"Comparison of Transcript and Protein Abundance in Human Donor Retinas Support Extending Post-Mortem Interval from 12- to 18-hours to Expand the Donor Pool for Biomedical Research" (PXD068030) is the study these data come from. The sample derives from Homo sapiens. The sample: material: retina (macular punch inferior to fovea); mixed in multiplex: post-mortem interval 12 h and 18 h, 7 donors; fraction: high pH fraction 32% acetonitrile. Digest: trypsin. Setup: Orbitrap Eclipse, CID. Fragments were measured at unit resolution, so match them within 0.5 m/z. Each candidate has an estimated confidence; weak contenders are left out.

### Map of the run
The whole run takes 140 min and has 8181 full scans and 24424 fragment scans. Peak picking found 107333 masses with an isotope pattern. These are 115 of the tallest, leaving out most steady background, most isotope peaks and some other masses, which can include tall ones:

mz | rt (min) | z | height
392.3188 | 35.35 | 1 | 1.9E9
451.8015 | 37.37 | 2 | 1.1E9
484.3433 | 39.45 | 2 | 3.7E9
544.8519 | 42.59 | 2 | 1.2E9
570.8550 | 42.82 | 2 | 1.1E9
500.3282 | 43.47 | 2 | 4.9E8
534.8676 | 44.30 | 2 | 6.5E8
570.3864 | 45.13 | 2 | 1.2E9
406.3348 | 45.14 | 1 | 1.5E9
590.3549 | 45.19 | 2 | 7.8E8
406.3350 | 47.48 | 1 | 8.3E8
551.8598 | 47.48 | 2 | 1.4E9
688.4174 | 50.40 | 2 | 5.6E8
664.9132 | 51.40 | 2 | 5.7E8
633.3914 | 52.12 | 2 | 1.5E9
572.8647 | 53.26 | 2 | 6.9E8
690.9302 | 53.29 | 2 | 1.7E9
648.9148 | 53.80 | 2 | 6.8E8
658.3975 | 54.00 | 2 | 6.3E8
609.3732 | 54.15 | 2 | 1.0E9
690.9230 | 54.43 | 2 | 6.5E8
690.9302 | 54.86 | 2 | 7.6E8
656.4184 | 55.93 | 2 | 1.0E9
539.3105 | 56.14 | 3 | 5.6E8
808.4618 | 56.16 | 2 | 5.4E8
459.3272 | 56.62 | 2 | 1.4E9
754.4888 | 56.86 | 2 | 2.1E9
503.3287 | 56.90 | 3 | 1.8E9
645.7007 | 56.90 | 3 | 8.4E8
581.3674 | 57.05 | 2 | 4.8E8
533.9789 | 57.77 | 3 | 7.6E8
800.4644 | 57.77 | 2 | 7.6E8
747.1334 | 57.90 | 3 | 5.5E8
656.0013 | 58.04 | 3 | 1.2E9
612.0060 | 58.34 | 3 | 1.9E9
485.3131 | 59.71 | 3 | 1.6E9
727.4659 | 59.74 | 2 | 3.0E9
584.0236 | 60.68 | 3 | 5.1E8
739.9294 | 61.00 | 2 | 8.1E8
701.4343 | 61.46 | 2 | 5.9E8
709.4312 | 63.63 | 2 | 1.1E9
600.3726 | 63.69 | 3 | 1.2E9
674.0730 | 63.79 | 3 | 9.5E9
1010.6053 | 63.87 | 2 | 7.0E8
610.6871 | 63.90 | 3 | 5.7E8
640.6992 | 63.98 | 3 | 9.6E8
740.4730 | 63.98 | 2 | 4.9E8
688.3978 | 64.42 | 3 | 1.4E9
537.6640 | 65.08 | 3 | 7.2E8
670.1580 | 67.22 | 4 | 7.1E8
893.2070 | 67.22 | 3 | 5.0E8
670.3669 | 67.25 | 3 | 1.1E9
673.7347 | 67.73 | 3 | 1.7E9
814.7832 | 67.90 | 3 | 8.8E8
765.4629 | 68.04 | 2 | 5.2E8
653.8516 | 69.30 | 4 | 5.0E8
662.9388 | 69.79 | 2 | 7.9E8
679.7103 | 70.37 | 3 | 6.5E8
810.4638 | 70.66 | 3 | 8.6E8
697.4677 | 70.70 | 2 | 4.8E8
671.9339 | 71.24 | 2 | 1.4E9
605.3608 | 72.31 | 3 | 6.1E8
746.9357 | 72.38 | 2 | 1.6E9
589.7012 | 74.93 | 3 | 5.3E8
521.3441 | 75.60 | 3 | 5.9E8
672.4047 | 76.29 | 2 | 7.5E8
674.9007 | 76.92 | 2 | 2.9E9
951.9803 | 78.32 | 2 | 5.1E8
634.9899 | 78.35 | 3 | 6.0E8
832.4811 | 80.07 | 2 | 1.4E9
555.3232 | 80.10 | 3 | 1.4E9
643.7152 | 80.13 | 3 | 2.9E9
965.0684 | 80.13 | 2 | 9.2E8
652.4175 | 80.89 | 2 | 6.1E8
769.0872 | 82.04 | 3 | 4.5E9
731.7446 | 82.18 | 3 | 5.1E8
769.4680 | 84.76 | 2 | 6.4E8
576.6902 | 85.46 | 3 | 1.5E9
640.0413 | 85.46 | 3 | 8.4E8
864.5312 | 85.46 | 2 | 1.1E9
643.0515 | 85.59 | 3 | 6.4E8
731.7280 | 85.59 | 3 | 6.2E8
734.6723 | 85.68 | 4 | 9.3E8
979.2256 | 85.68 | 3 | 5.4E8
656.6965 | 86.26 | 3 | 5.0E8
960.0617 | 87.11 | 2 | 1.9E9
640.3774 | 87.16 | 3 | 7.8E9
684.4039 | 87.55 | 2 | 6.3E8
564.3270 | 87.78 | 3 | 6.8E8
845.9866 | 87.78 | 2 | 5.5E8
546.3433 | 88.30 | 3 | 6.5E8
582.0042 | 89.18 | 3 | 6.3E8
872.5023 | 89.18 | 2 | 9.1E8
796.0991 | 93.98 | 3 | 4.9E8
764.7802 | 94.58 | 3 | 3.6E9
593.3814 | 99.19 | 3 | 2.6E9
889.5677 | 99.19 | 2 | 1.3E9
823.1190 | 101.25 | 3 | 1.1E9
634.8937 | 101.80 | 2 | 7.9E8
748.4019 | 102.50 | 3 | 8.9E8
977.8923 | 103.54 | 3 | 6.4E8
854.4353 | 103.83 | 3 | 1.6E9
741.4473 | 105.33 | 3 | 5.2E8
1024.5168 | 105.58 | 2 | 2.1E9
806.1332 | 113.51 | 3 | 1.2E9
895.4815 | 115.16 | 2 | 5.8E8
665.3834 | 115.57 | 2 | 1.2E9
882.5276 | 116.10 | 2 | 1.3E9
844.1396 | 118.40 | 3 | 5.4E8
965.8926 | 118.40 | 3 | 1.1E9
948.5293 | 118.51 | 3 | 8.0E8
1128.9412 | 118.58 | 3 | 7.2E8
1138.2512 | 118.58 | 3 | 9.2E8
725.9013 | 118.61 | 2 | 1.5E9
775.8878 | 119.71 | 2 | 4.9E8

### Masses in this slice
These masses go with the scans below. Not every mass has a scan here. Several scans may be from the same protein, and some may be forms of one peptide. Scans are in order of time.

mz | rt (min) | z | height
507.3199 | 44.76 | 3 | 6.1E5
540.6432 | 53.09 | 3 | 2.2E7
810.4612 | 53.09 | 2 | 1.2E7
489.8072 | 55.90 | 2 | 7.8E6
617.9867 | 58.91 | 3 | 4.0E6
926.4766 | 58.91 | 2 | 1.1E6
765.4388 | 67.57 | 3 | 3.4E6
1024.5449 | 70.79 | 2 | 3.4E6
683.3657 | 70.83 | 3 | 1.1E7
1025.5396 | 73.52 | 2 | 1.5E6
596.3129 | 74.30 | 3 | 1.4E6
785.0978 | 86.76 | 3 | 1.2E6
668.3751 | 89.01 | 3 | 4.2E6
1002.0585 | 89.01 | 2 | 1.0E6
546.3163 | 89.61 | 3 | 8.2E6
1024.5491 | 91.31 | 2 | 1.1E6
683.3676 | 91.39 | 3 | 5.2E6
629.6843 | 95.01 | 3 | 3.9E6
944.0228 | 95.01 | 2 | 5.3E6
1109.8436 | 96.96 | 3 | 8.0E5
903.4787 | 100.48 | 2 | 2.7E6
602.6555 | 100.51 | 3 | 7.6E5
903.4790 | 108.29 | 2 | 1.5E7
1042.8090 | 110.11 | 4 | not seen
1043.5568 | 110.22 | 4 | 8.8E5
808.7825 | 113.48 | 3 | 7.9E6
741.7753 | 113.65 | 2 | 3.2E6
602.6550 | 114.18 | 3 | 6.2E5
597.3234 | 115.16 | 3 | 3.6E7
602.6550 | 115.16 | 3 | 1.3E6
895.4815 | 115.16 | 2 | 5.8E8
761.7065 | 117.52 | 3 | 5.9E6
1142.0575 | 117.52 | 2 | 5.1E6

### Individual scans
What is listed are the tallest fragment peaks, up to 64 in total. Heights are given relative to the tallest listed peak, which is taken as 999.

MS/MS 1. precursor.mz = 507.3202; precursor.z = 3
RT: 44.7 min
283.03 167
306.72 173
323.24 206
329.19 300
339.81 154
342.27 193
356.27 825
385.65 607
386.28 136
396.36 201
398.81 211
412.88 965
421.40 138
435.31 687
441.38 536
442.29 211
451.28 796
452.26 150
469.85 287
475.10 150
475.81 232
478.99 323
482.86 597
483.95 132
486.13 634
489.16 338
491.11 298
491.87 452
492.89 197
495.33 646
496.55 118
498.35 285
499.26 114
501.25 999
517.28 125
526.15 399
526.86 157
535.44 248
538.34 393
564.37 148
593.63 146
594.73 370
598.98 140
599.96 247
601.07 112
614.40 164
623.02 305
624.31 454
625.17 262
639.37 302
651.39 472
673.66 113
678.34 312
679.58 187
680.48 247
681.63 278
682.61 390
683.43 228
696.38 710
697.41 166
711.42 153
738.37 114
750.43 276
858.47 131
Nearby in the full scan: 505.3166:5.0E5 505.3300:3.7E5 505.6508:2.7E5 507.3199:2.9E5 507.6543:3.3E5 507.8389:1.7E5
Explained peaks: y(1) 451.28; y(2) 538.34; y(3) 639.37; y(4) 696.38; b(3)++ 306.72; b(4) 711.42; b(4)++ 356.27; b(5)++ 412.88; b(6)++ 441.38; b(7)++ 491.87; b(8)++ 535.44; precursor-H2O+++ 501.25; y(1) 13C 452.26; y(4) 13C 697.41
Candidate peptides: {"[+304.2071]-HIGVLGTSK[+304.2071]": "99%"}

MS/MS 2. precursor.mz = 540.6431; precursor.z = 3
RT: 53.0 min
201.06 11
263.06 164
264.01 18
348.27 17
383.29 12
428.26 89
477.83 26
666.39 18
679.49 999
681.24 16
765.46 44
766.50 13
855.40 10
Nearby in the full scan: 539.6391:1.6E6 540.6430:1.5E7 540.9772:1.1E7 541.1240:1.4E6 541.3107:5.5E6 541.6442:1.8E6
Explained peaks: y(2) 263.06; y(4) 855.40; y(4)++ 428.26; y(5)++ 477.83; b(3) 666.39; b(4) 765.46; b(6)++ 679.49; b(4) 13C 766.50
Candidate peptides: {"[+304.2071]-YVVVC[+57.0215]K[+304.2071]PM[+15.9949]": "98%"}

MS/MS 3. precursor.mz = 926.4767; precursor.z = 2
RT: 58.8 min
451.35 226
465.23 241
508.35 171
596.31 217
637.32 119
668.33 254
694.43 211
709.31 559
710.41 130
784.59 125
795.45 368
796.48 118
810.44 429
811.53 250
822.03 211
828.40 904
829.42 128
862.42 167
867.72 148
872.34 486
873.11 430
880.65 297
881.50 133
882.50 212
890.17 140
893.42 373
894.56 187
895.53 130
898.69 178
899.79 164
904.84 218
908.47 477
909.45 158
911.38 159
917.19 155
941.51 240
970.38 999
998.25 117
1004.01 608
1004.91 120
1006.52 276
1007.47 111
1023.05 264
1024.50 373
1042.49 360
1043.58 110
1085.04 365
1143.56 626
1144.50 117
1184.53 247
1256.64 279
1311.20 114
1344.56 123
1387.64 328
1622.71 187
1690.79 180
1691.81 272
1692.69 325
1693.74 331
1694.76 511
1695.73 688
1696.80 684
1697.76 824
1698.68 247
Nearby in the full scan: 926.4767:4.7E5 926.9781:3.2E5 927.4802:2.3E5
Explained peaks: y(1) 451.35; y(2) 508.35; y(3) 668.33; y(4) 828.40; y(5) 941.51; y(6) 1042.49; y(7) 1143.56; y(8) 1256.64; y(9) 1387.64; y(9)++ 694.43; b(1) 465.23; b(2) 596.31; b(3) 709.31; b(4) 810.44; b(5) 911.38; b(6) 1024.50; b(7) 1184.53; b(8) 1344.56; b(5)-H2O 893.42; b(6)-H2O 1006.52; b(3) 13C 710.41; b(4) 13C 811.53; y(4) 13C 829.42; b(5)-H2O 13C 894.56; b(6)-H2O 13C 1007.47; y(6) 13C 1043.58; y(7) 13C 1144.50
Candidate peptides: {"[+304.2071]-C[+57.0215]MLTTIC[+57.0215]C[+57.0215]GK[+304.2071]": "99%"}

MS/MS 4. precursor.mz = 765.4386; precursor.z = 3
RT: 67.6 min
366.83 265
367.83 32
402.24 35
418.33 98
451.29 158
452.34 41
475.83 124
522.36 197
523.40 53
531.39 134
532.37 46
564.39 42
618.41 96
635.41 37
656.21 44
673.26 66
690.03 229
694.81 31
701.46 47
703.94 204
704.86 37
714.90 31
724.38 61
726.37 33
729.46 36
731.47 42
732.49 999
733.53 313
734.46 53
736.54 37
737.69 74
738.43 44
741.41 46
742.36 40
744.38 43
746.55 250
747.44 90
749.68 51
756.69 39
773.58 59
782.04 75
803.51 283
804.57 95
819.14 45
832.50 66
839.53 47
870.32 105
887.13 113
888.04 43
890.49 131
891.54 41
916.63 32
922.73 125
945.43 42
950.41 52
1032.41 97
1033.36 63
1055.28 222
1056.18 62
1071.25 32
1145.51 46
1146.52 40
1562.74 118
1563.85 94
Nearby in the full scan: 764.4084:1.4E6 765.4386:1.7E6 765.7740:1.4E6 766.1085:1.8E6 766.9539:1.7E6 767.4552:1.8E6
Explained peaks: -
Candidate peptides: unidentified

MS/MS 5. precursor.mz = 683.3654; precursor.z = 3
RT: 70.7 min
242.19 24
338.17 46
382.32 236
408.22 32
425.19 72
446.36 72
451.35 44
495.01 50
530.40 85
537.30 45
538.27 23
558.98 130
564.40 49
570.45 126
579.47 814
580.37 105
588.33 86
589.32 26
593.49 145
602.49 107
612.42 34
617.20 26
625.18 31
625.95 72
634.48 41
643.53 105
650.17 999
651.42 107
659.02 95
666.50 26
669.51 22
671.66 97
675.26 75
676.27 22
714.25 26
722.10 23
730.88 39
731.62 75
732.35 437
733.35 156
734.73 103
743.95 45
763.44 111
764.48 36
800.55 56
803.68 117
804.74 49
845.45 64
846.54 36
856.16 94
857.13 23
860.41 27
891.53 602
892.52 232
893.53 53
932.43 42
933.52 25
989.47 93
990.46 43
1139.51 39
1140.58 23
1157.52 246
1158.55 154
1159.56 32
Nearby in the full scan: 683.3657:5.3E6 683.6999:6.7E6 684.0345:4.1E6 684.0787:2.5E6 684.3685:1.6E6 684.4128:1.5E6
Explained peaks: y(2) 338.17; y(3) 425.19; y(4) 588.33; y(5) 675.26; y(6) 732.35; y(7) 845.45; y(8) 932.43; y(9) 989.47; y(11) 1157.52; y(11)++ 579.47; y(12)++ 643.53; b(2) 537.30; b(4) 763.44; b(4)++ 382.32; b(5) 891.53; b(8)++ 558.98; b(9)++ 602.49; b(10)++ 659.02; b(12)++ 730.88; b(14)++ 856.16; y(3)-NH3 408.22; y(6)-H2O 714.25; y(11)-H2O 1139.51; y(11)-H2O++ 570.45; b(9)-H2O++ 593.49; b(10)-H2O++ 650.17; b(13)-H2O++ 803.68; y(4) 13C 589.32; y(5) 13C 676.27; y(6) 13C 733.35; b(4) 13C 764.48; y(7) 13C 846.54; b(5) 13C 892.52; y(8) 13C 933.52; y(9) 13C 990.46; y(11) 13C 1158.55
Candidate peptides: {"[+304.2071]-TMLLQPAGSLGSYSYR": "99%"}

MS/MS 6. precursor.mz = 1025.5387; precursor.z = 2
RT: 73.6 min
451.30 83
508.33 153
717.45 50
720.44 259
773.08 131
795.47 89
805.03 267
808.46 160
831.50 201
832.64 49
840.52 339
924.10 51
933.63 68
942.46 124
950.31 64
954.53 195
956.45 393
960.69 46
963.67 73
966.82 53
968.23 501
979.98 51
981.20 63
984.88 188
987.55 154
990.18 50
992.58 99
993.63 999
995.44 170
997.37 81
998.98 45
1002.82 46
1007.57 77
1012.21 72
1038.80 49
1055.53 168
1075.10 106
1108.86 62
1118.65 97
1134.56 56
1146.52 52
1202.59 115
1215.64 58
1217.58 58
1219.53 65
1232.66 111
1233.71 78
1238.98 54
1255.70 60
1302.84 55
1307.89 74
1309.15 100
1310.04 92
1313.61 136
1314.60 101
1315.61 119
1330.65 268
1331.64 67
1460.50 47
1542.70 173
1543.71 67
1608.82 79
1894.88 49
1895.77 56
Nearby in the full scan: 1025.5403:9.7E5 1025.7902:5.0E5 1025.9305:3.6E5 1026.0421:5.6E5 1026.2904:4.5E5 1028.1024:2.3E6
Explained peaks: y(1) 451.30; y(2) 508.33; y(4) 720.44; y(6) 995.44; y(8) 1255.70; b(4) 795.47; b(5) 942.46; b(6) 1055.53; b(7) 1202.59; b(8) 1330.65; b(10) 1542.70; y(5)-NH3 831.50; b(8)-NH3 1313.61; y(5)-NH3 13C 832.64; b(8)-NH3 13C 1314.60; b(8) 13C 1331.64; b(10) 13C 1543.71
Candidate peptides: {"[+304.2071]-AC[+57.0215]C[+57.0215]VFIFQPN[+0.9840]GK[+304.2071]": "99%"}

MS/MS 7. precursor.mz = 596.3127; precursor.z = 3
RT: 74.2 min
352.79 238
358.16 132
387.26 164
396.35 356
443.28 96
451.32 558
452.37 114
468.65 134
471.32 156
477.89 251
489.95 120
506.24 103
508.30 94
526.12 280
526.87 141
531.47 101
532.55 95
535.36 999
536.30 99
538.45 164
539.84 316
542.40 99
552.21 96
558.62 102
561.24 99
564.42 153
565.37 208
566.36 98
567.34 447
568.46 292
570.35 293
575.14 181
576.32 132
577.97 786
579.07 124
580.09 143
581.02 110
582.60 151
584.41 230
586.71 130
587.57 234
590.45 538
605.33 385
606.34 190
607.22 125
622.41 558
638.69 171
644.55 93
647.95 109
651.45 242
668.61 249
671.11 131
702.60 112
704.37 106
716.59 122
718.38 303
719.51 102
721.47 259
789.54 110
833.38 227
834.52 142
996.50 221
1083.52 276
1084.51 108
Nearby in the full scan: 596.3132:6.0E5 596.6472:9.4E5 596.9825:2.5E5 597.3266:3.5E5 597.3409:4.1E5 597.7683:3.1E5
Explained peaks: y(3) 508.30; y(4) 605.33; y(5) 718.38; y(6) 833.38; y(7) 996.50; y(8) 1083.52; y(8)++ 542.40; b(2) 567.34; b(3) 704.37; b(3)++ 352.79; b(4)++ 396.35; b(5)++ 477.89; b(6)++ 535.36; precursor-H2O+++ 590.45; y(4) 13C 606.34; y(5) 13C 719.51; y(6) 13C 834.52; y(8) 13C 1084.51
Candidate peptides: {"[+304.2071]-VYHSYDLPWFR": "99%"}

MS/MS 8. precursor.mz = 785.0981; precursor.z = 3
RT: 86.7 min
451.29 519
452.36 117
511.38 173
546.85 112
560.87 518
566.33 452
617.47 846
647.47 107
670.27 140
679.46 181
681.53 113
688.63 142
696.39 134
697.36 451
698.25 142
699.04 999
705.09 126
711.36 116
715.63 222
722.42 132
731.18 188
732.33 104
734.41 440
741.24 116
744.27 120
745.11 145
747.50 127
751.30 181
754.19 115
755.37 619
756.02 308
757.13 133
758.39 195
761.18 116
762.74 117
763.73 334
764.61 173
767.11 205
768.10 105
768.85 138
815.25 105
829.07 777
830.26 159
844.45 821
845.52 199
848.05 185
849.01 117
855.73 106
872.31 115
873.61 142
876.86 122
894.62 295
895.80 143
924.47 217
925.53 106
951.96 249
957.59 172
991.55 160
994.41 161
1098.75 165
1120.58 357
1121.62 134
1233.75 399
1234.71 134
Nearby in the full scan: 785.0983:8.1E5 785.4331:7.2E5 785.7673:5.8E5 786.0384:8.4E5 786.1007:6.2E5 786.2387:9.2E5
Explained peaks: y(1) 451.29; y(2) 566.33; y(3) 697.36; y(4) 844.45; y(5) 957.59; y(6) 1120.58; y(9)++ 715.63; b(4) 647.47; b(6) 924.47; b(7)++ 511.38; b(8)++ 560.87; b(9) 1233.75; b(10)++ 699.04; b(11)++ 755.37; b(12)++ 829.07; b(13)++ 894.62; b(14)++ 951.96; y(7)++ or b(9)++ 617.47; y(1) 13C 452.36; y(3) 13C 698.25; y(4) 13C 845.52; b(6) 13C 925.53; y(6) 13C 1121.62; b(9) 13C 1234.71
Candidate peptides: {"[+304.2071]-SAAIYNPVIYIM[+15.9949]MN[+0.9840]K[+304.2071]": "99%"}

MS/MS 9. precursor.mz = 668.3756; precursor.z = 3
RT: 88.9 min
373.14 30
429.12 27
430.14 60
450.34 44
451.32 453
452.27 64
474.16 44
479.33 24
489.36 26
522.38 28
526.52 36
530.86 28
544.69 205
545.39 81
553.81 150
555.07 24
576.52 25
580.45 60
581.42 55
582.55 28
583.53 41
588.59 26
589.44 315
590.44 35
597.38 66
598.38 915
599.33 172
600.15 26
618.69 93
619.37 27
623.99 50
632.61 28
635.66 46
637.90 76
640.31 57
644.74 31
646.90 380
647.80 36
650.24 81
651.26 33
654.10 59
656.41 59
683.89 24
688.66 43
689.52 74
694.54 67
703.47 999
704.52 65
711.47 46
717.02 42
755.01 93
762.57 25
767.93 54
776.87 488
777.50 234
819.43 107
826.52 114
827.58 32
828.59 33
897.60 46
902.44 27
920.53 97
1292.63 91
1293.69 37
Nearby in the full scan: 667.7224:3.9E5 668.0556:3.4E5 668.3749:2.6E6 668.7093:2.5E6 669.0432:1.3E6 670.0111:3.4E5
Explained peaks: y(1) 451.32; y(2) 598.38; y(3) 711.47; y(4) 826.52; y(5) 897.60; b(2) 489.36; b(6) 819.43; b(7) 920.53; b(8)++ 553.81; b(9)++ 589.44; b(10) 1292.63; b(10)++ 646.90; b(11)++ 703.47; b(12)++ 776.87; b(7)-H2O 902.44; b(8)-H2O++ 544.69; b(12)-H2O++ 767.93; y(1) 13C 452.27; y(2) 13C 599.33; y(4) 13C 827.58; b(10) 13C 1293.69
Candidate peptides: {"[+304.2071]-LASDGATWADIFK[+304.2071]": "99%"}

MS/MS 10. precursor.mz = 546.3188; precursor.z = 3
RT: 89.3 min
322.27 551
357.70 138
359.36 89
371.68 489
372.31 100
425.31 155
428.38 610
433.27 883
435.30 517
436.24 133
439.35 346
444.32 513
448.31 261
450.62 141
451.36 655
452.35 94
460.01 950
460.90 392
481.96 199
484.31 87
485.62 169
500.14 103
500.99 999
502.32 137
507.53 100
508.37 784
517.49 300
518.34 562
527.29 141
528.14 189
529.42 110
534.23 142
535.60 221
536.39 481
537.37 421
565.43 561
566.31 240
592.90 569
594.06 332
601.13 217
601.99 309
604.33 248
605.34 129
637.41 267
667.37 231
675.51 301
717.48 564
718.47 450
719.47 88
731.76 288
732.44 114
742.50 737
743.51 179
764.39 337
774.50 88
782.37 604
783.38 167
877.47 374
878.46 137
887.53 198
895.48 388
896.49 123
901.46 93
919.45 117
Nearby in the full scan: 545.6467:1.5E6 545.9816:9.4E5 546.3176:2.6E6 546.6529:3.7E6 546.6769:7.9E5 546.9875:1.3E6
Explained peaks: y(3) 435.30; y(4) 566.31; y(5) 667.37; y(6) 782.37; y(7) 895.48; y(7)++ 448.31; b(1) 433.27; b(4) 742.50; b(5)++ 428.38; b(7)++ 536.39; b(8)++ 601.99; b(9)++ 675.51; b(7)-H2O++ 527.29; a(2) 518.34; y(3) 13C 436.24; b(4) 13C 743.51; y(6) 13C 783.38; y(7) 13C 896.49
Candidate peptides: {"[+304.2071]-QLPVLDTMFLR": "99%"}

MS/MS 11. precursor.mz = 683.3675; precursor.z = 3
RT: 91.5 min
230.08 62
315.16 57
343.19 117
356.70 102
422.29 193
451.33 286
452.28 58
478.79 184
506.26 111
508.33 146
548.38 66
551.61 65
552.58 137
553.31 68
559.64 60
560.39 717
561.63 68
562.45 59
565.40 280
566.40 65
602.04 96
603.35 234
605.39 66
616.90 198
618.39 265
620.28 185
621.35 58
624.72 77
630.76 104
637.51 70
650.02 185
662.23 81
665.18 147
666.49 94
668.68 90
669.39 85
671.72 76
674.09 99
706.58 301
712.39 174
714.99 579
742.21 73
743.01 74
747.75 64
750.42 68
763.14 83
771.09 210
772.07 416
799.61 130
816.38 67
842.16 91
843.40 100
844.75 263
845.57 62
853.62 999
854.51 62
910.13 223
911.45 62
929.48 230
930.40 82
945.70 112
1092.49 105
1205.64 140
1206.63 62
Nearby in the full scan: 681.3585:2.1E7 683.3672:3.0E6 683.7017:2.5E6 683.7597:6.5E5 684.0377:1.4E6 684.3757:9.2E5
Explained peaks: y(1) 451.33; y(2) 565.40; y(3) 712.39; y(3)++ 356.70; y(4) 843.40; y(4)++ 422.29; y(5)++ 478.79; y(6)++ 560.39; y(7)++ 616.90; y(8)++ 666.49; y(9)++ 714.99; y(10)++ 772.07; y(11)++ 853.62; y(12)++ 910.13; y(13)++ 945.70; b(3) 230.08; b(4) 343.19; b(5) 506.26; b(6) 620.28; b(8) 816.38; b(9) 929.48; b(10) 1092.49; b(11) 1205.64; b(14)++ 799.61; y(2)-NH3 548.38; b(9)-H2O 911.45; a(4) 315.16; b(11)++ or b(6)-NH3 603.35; y(1) 13C 452.28; y(2) 13C 566.40; b(6) 13C 621.35; b(9) 13C 930.40; b(11) 13C 1206.63
Candidate peptides: {"SAAIYNPVIYIMM[+15.9949]NK[+304.2071]": "99%"}

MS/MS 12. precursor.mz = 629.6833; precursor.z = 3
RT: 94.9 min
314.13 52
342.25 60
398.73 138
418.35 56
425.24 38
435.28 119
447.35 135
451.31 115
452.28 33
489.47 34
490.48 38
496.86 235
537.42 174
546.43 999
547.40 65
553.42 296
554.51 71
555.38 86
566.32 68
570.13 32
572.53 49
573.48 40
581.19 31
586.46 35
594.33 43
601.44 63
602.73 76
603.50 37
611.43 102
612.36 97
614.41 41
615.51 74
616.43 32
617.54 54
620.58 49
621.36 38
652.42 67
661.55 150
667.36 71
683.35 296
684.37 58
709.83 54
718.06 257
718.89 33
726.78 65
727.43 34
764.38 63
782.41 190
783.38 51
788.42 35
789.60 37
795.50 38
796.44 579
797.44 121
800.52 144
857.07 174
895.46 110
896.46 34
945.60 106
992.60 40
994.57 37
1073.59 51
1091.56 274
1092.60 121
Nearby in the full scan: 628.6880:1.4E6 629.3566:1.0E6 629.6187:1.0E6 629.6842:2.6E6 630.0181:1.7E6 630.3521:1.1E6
Compared with scan 10, this peptide measures about 250.09 Da heavier. Recurring here: scan 10's y(3), y(4), y(5), y(6) and y(7). Moved by the same mass, divided by the ion's charge: that scan's b(1) to 683.35 (b(3) here), b(4) to 992.60 (b(6) here), b(5)++ to 553.42 (b(7)++ here), b(7)++ to 661.55 (b(9)++ here), b(9)++ to 800.52 (b(11)++ here).
Explained peaks: y(3) 435.28; y(4) 566.32; y(5) 667.36; y(6) 782.41; y(7) 895.46; y(8) 994.57; y(9) 1091.56; y(9)++ 546.43; b(2) 555.38; b(3) 683.35; b(4) 796.44; b(4)++ 398.73; b(5)++ 447.35; b(6) 992.60; b(6)++ 496.86; b(7)++ 553.42; b(9)++ 661.55; b(11)++ 800.52; b(12)++ 857.07; y(6)-H2O 764.38; y(9)-H2O 1073.59; b(10)-H2O++ 718.06; y(9)-H2O++ or b(2)-H2O 537.42; b(3) 13C 684.37; y(6) 13C 783.38; b(4) 13C 797.44; y(7) 13C 896.46; y(9) 13C 1092.60
Candidate peptides: {"[+304.2071]-SYQLPVLDTMFLR": "99%"}

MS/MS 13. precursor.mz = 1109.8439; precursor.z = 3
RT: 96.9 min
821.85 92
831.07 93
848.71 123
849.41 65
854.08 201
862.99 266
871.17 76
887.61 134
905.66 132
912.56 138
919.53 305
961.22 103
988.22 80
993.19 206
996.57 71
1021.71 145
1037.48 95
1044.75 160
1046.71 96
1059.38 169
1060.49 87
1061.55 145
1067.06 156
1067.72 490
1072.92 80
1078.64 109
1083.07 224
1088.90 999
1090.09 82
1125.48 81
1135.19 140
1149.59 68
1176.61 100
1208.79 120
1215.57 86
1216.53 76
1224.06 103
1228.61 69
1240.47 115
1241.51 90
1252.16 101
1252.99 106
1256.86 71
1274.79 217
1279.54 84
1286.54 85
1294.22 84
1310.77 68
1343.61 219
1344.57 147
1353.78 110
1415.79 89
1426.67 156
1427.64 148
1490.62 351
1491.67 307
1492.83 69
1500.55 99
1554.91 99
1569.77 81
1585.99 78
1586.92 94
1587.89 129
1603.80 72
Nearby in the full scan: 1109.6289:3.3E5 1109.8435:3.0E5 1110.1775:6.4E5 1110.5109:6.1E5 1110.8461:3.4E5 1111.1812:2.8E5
Explained peaks: y(8) 912.56; y(9) 1059.38; y(12) 1286.54; y(13) 1343.61; y(14) 1490.62; y(15) 1603.80; y(16)++ 871.17; y(18)++ 988.22; y(19)++ 1044.75; b(10) 1125.48; b(11) 1240.47; b(13) 1500.55; b(15)++ 862.99; b(16)++ 919.53; b(17)++ 993.19; b(18)++ 1021.71; b(20)++ 1078.64; b(21)++ 1135.19; b(22)++ 1208.79; b(24)++ 1310.77; b(15)-H2O++ 854.08; y(9) 13C 1060.49; b(11) 13C 1241.51; y(13) 13C 1344.57; y(14) 13C 1491.67
Candidate peptides: {"[+304.2071]-EGSGGGGGM[+15.9949]DDIFSHIFGGGLFGFM[+15.9949]GNQSR": "90%"}

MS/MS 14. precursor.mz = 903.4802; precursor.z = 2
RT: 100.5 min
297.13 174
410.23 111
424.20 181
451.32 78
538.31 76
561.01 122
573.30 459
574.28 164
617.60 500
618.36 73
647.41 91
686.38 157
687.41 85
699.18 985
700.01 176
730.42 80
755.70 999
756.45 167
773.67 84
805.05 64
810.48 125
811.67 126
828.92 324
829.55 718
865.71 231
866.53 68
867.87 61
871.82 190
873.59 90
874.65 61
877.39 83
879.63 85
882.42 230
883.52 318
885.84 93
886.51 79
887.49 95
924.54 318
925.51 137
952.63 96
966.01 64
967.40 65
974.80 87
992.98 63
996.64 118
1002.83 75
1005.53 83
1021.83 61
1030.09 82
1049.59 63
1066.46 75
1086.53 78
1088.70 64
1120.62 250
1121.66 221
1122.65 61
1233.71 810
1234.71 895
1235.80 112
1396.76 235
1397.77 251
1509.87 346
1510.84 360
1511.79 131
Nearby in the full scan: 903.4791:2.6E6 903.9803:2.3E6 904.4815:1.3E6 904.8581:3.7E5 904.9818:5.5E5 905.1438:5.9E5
Against scan 8, the neutral mass is about 547.33 Da lighter. Shared peaks include that scan's b(4), b(6) and b(9). Shifted by that mass: that scan's y(4) to 297.13 (y(2) here), y(5) to 410.23 (y(3) here), y(6) to 573.30 (y(4) here).
Explained peaks: y(2) 297.13; y(3) 410.23; y(4) 573.30; y(5) 686.38; y(7) 882.42; y(8) 996.64; b(4) 647.41; b(5) 810.48; b(6) 924.54; b(8) 1120.62; b(9) 1233.71; b(10) 1396.76; b(11) 1509.87; y(12)-NH3 1397.77; y(4) 13C 574.28; y(5) 13C 687.41; b(6) 13C 925.51; b(8) 13C 1121.66; b(11) 13C 1510.84
Candidate peptides: {"[+304.2071]-SAAIYNPVIYIM[+15.9949]M": "95%"}

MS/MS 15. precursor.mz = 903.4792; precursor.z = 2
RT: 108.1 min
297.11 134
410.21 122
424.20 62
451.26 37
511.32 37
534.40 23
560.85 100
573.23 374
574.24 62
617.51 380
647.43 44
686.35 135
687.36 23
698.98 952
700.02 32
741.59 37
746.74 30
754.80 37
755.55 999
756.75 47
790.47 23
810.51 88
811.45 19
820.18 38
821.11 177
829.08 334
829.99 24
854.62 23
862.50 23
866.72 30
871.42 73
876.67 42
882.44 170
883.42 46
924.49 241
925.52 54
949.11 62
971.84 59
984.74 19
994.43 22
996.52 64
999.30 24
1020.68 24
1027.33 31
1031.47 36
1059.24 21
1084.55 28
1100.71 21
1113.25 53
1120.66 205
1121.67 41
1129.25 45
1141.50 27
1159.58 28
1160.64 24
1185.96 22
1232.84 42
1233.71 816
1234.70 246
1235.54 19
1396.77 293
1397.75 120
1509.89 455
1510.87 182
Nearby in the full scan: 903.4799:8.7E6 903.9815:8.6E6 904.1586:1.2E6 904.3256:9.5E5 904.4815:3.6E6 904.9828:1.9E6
Same precursor as scan 14, but 8 min later. A modification may sit on another residue here, which would move the fragments between the two sites. Recurring here: scan 14's b(10), b(11), y(2), y(3), y(4), y(5), y(7) and y(8).
Explained peaks: y(2) 297.11; y(3) 410.21; y(4) 573.23; y(5) 686.35; y(7) 882.44; y(8) 996.52; y(9) 1159.58; b(3) 534.40; b(4) 647.43; b(5) 810.51; b(6) 924.49; b(8) 1120.66; b(9) 1233.71; b(10) 1396.77; b(11) 1509.89; y(4) 13C 574.24; y(5) 13C 687.36; b(5) 13C 811.45; y(7) 13C 883.42; b(6) 13C 925.52; b(8) 13C 1121.67; y(9) 13C 1160.64; b(9) 13C 1234.70; b(11) 13C 1510.87
Candidate peptides: {"[+304.2071]-SAAIYNPVIYIMM[+15.9949]": "55%", "[+304.2071]-SAAIYNPVIYIM[+15.9949]M": "45%"}

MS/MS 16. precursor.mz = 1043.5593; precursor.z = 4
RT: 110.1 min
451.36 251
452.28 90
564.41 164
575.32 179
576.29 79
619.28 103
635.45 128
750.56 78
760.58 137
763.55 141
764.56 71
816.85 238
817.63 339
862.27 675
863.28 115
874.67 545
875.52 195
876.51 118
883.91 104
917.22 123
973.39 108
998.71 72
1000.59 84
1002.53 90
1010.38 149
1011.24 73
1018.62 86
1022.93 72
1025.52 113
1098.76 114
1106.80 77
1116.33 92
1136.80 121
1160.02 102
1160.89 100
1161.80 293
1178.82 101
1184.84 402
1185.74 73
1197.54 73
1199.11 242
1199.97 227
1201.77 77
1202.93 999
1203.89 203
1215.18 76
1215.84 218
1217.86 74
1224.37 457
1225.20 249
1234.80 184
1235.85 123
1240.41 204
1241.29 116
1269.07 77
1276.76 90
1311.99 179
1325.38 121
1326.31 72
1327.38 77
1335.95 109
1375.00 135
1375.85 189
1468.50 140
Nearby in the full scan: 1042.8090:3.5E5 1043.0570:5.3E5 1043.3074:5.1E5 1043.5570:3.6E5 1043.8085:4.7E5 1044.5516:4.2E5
Explained peaks: y(1) 451.36; y(3) 635.45; y(4) 763.55; y(8) 1234.80; y(21)++ 1269.07; b(14)++ 874.67; b(17)++ 1010.38; b(21)++ 1240.41; b(24)++ 1375.00; y(2) or b(3) 564.41; b(12)++ or y(11)++ 760.58; y(22)++ or b(23)++ 1325.38; y(1) 13C 452.28; y(4) 13C 764.56; y(8) 13C 1235.85
Candidate peptides: {"[+304.2071]-TGTESSRPNTALLDPSSPEFSAVVSVGDWLQAIK[+304.2071] selected as M+3": "85%"}

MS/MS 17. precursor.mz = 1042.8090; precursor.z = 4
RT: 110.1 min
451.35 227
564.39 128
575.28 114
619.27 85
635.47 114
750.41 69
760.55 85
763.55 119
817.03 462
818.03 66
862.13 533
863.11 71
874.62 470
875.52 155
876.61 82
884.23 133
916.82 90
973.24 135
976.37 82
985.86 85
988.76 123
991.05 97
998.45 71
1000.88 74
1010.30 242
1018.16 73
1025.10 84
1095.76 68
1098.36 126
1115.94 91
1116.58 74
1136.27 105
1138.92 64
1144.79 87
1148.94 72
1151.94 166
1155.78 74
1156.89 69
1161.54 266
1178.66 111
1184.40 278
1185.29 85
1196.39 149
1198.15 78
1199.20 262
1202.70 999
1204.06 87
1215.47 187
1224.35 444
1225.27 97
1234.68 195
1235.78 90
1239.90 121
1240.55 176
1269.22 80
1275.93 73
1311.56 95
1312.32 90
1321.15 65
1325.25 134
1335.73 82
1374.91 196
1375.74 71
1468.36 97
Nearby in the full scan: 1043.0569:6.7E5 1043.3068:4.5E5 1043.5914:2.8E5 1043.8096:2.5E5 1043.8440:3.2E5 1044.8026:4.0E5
Explained peaks: y(1) 451.35; y(3) 635.47; y(4) 763.55; y(5) 876.61; b(10) 1335.73; b(13)++ 817.03; b(14)++ 874.62; b(17)++ 1010.30; b(22)++ 1275.93; b(24)++ 1374.91; y(2) or b(3) 564.39; b(12)++ or y(11)++ 760.55; b(9) or y(8) 1234.68; y(22)++ or b(23)++ 1325.25
Candidate peptides: {"[+304.2071]-TGTESSRPNTALLDPSSPEFSAVVSVGDWLQAIK[+304.2071]": "99%"}

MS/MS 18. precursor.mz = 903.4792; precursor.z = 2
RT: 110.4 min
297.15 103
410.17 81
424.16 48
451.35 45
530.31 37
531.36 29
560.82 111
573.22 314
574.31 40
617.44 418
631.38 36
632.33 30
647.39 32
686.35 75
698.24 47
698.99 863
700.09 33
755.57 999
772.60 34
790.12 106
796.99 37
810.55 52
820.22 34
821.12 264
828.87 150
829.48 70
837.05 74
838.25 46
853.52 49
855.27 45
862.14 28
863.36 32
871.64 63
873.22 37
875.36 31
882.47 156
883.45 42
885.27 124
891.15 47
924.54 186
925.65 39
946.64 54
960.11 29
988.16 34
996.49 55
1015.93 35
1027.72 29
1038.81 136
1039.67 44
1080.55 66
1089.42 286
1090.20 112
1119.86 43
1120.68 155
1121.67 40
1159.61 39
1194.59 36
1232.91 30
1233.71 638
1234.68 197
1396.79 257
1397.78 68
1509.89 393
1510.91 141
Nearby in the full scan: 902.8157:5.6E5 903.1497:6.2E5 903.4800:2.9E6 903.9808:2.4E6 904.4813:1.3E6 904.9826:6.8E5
The same precursor as scan 14, but 10 min later. Shared peaks include that scan's b(10), b(11), y(2), y(3), y(4), y(5), y(7) and y(8).
Explained peaks: y(2) 297.15; y(3) 410.17; y(4) 573.22; y(5) 686.35; y(7) 882.47; y(8) 996.49; y(9) 1159.61; b(4) 647.39; b(5) 810.55; b(6) 924.54; b(8) 1120.68; b(9) 1233.71; b(10) 1396.79; b(11) 1509.89; y(4) 13C 574.31; y(7) 13C 883.45; b(6) 13C 925.65; b(8) 13C 1121.67; b(9) 13C 1234.68; b(11) 13C 1510.91
Candidate peptides: {"[+304.2071]-SAAIYNPVIYIM[+15.9949]M": "80%", "[+304.2071]-SAAIYNPVIYIMM[+15.9949]": "20%"}

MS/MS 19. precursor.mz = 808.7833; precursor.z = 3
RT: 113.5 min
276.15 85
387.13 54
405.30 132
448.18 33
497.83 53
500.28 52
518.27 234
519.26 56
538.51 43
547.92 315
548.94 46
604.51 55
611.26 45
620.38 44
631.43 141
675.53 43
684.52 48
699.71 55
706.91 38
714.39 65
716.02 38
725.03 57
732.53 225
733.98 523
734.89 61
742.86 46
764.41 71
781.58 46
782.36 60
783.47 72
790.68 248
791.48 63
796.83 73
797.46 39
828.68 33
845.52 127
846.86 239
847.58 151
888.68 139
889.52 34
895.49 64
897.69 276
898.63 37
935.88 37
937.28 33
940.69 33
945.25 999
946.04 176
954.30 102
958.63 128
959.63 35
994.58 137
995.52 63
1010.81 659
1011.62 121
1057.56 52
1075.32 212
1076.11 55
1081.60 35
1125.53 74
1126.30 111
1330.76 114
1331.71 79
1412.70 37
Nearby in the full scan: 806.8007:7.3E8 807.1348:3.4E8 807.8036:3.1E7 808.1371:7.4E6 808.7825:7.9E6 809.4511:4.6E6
Explained peaks: y(2) 276.15; y(3) 405.30; y(4) 518.27; y(5) 631.43; y(6) 732.53; y(7) 845.52; y(8) 958.63; y(9) 1057.56; y(13)++ 716.02; b(4) 782.36; b(5) 895.49; b(6) 994.58; b(7) 1081.60; b(9)++ 620.38; b(10)++ 684.52; b(11)++ 733.98; b(12)++ 790.68; b(13)++ 846.86; b(14)++ 897.69; b(15)++ 954.30; b(16)++ 1010.81; b(17)++ 1075.32; y(4)-H2O 500.28; y(6)-H2O 714.39; y(8)-H2O 940.69; y(13)-H2O++ 706.91; b(4)-H2O 764.41; b(10)-H2O++ 675.53; b(11)-H2O++ 725.03; b(12)-H2O++ 781.58; b(14)-H2O++ 888.68; b(15)-H2O++ 945.25; y(4) 13C 519.26; y(8) 13C 959.63; b(6) 13C 995.52
Candidate peptides: {"[+304.2071]-TESC[+57.0215]LVSGTQVLLTLLETR": "99%"}

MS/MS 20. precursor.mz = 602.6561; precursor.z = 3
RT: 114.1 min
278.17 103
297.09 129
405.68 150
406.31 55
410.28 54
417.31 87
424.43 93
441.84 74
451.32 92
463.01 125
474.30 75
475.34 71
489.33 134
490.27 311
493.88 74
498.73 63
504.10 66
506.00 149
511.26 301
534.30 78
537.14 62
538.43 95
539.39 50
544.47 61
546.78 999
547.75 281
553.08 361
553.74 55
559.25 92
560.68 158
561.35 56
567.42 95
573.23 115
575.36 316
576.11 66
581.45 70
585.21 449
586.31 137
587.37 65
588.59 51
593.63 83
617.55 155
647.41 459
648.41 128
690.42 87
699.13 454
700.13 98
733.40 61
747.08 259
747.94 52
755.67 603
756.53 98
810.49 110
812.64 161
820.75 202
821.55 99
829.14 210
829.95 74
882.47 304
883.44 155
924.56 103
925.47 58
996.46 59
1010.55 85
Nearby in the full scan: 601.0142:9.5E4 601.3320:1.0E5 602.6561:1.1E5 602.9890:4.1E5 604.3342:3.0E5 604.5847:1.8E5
Same neutral mass as scan 14, at another charge, but 14 min later. The peaks in common include scan 14's b(4), b(5), b(6), y(2), y(3), y(4), y(7) and y(8).
Explained peaks: y(2) 297.09; y(3) 410.28; y(4) 573.23; y(7) 882.47; y(8) 996.46; b(3) 534.30; b(4) 647.41; b(5) 810.49; b(6) 924.56; b(6)++ 463.01; b(7)++ 511.26; b(8)++ 560.68; b(9)++ 617.55; b(10)++ 699.13; b(11)++ 755.67; b(12)++ 829.14; b(4) 13C 648.41; y(7) 13C 883.44; b(6) 13C 925.47
Candidate peptides: {"[+304.2071]-SAAIYNPVIYIM[+15.9949]M": "70%", "[+304.2071]-SAAIYNPVIYIMM[+15.9949]": "20%"}

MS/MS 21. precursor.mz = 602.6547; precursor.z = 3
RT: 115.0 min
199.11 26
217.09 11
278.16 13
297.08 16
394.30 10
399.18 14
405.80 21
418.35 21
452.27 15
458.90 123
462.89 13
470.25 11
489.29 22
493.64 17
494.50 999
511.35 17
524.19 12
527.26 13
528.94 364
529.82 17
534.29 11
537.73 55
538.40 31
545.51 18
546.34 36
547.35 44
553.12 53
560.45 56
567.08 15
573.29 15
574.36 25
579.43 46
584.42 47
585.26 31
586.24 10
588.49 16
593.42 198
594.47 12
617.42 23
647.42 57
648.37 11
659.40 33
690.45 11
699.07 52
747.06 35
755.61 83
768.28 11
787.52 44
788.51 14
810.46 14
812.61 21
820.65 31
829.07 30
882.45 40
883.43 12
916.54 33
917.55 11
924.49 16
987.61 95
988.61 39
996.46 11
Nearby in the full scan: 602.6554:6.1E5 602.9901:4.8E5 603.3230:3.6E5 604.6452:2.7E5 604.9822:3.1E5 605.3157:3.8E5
Relative to scan 8, the neutral mass is about 547.33 Da lighter. Recurring here: scan 8's b(4), b(11)++ and b(12)++.
Explained peaks: y(7) 882.45; b(4) 647.42; b(9)++ 617.42; b(11)++ 755.61; b(12)++ 829.07; b(4) 13C 648.37; y(7) 13C 883.43
Candidate peptides: {"[+304.2071]-SAAIYNPVIYIM[+15.9949]M": "70%", "[+304.2071]-SAAIYNPVIYIMM[+15.9949]": "20%"}

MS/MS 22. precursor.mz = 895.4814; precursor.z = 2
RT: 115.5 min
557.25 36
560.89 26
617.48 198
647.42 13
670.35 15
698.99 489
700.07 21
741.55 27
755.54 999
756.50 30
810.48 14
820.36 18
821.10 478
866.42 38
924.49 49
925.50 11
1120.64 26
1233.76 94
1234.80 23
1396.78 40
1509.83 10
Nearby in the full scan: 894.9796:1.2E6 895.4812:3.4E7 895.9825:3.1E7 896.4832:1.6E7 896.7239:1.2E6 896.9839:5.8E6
Compared with scan 14, the neutral mass is about 16.00 Da lighter. The peaks in common include scan 14's b(4), b(5), b(6), b(8), b(9), b(10) and b(11). Shifted by that mass: scan 14's y(4) to 557.25, y(5) to 670.35, y(7) to 866.42.
Explained peaks: y(4) 557.25; y(5) 670.35; y(7) 866.42; b(4) 647.42; b(5) 810.48; b(6) 924.49; b(8) 1120.64; b(9) 1233.76; b(9)++ 617.48; b(10) 1396.78; b(11) 1509.83; b(6) 13C 925.50; b(9) 13C 1234.80
Candidate peptides: {"[+304.2071]-SAAIYNPVIYIMM": "90%"}

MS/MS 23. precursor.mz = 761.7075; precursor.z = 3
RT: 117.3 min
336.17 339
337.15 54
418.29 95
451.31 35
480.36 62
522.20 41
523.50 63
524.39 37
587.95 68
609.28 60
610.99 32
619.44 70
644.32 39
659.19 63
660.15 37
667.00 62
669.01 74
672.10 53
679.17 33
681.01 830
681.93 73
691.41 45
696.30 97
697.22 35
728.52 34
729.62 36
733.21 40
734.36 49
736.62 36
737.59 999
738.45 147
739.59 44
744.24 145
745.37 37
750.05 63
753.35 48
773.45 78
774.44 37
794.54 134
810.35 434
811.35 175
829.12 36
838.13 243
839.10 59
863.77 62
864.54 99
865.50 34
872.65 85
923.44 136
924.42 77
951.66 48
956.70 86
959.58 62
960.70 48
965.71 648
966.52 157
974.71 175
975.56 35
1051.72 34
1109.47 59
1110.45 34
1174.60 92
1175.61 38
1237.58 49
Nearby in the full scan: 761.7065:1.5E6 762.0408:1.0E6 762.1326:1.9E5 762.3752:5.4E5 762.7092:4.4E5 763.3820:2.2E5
Explained peaks: y(3) 336.17; y(4) 522.20; y(5) 609.28; y(6) 696.30; y(7) 753.35; y(8) 810.35; y(9) 923.44; y(10) 1109.47; y(11) 1237.58; b(1) 418.29; b(3) 644.32; b(4) 773.45; b(5) 959.58; b(7) 1174.60; b(8)++ 681.01; b(9)++ 737.59; b(11)++ 794.54; b(12)++ 838.13; b(14)++ 974.71; b(16)++ 1051.72; b(13)-H2O++ 872.65; b(14)-H2O++ 965.71; y(6) 13C 697.22; b(4) 13C 774.44; y(8) 13C 811.35; y(9) 13C 924.42; y(10) 13C 1110.45; b(7) 13C 1175.61
Candidate peptides: {"[+304.2071]-LPEEWSQWLGGSSWPGY": "99%"}

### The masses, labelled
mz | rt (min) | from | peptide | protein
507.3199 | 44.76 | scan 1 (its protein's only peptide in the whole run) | [+304.2071]-HIGVLGTSK[+304.2071] | PHKA2 (rests on one peptide)
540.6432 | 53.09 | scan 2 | [+304.2071]-YVVVC[+57.0215]K[+304.2071]PM[+15.9949] | RHO
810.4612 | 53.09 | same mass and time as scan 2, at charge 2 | [+304.2071]-YVVVC[+57.0215]K[+304.2071]PM[+15.9949] | RHO
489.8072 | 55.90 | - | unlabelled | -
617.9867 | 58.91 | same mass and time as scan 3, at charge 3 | [+304.2071]-C[+57.0215]MLTTIC[+57.0215]C[+57.0215]GK[+304.2071] | RHO
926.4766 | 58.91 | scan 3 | [+304.2071]-C[+57.0215]MLTTIC[+57.0215]C[+57.0215]GK[+304.2071] | RHO
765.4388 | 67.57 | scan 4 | unlabelled | -
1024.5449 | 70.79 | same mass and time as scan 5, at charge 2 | [+304.2071]-TMLLQPAGSLGSYSYR | PTGDS
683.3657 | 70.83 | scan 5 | [+304.2071]-TMLLQPAGSLGSYSYR | PTGDS
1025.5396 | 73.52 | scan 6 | [+304.2071]-AC[+57.0215]C[+57.0215]VFIFQPN[+0.9840]GK[+304.2071] | TRIM2
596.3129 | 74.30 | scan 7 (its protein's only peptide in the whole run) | [+304.2071]-VYHSYDLPWFR | CDS1 (or a close relative) (rests on one peptide)
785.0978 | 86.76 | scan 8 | [+304.2071]-SAAIYNPVIYIM[+15.9949]MN[+0.9840]K[+304.2071] | RHO
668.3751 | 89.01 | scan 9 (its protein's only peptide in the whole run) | [+304.2071]-LASDGATWADIFK[+304.2071] | PLBD2 (rests on one peptide)
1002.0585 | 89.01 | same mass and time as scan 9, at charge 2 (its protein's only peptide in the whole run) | [+304.2071]-LASDGATWADIFK[+304.2071] | PLBD2 (rests on one peptide)
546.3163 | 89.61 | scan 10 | [+304.2071]-QLPVLDTMFLR | FAM169A
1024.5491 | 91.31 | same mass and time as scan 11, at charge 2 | SAAIYNPVIYIMM[+15.9949]NK[+304.2071] | RHO
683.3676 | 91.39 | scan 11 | SAAIYNPVIYIMM[+15.9949]NK[+304.2071] | RHO
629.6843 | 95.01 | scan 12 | [+304.2071]-SYQLPVLDTMFLR | FAM169A
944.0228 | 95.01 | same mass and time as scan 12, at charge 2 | [+304.2071]-SYQLPVLDTMFLR | FAM169A
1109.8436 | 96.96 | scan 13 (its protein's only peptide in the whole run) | [+304.2071]-EGSGGGGGM[+15.9949]DDIFSHIFGGGLFGFM[+15.9949]GNQSR | DNAJA2 (rests on one peptide)
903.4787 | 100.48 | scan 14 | [+304.2071]-SAAIYNPVIYIM[+15.9949]M | RHO
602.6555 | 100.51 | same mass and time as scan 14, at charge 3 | [+304.2071]-SAAIYNPVIYIM[+15.9949]M | RHO
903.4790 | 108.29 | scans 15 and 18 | [+304.2071]-SAAIYNPVIYIM[+15.9949]M (site uncertain) | RHO
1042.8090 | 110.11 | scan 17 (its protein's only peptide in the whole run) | [+304.2071]-TGTESSRPNTALLDPSSPEFSAVVSVGDWLQAIK[+304.2071] | EPHA4 (rests on one peptide)
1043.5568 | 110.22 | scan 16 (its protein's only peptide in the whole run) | [+304.2071]-TGTESSRPNTALLDPSSPEFSAVVSVGDWLQAIK[+304.2071] selected as M+3 | EPHA4 (rests on one peptide)
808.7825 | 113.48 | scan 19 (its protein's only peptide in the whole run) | [+304.2071]-TESC[+57.0215]LVSGTQVLLTLLETR | PPP6R2 (rests on one peptide)
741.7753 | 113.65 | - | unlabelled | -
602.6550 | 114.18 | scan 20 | [+304.2071]-SAAIYNPVIYIM[+15.9949]M (site uncertain) | RHO
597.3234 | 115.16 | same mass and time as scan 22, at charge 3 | [+304.2071]-SAAIYNPVIYIMM | RHO
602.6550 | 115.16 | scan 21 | [+304.2071]-SAAIYNPVIYIM[+15.9949]M (site uncertain) | RHO
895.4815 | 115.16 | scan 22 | [+304.2071]-SAAIYNPVIYIMM | RHO
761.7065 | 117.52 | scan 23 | [+304.2071]-LPEEWSQWLGGSSWPGY | HSPB1
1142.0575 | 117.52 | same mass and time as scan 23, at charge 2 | [+304.2071]-LPEEWSQWLGGSSWPGY | HSPB1

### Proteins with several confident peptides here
- Scans 2, 3, 8, 11, 14, 15, 18, 20, 21 and 22: 4 peptides of Rhodopsin (RHO, P08100). These scans cover residues 136-143, 297-311 and 316-325 of its 348 residues.
- Scans 10 and 12: 2 peptides of Soluble lamin-associated protein of 75 kDa (FAM169A, Q9Y6X4). These scans cover residues 174-186 of its 670 residues.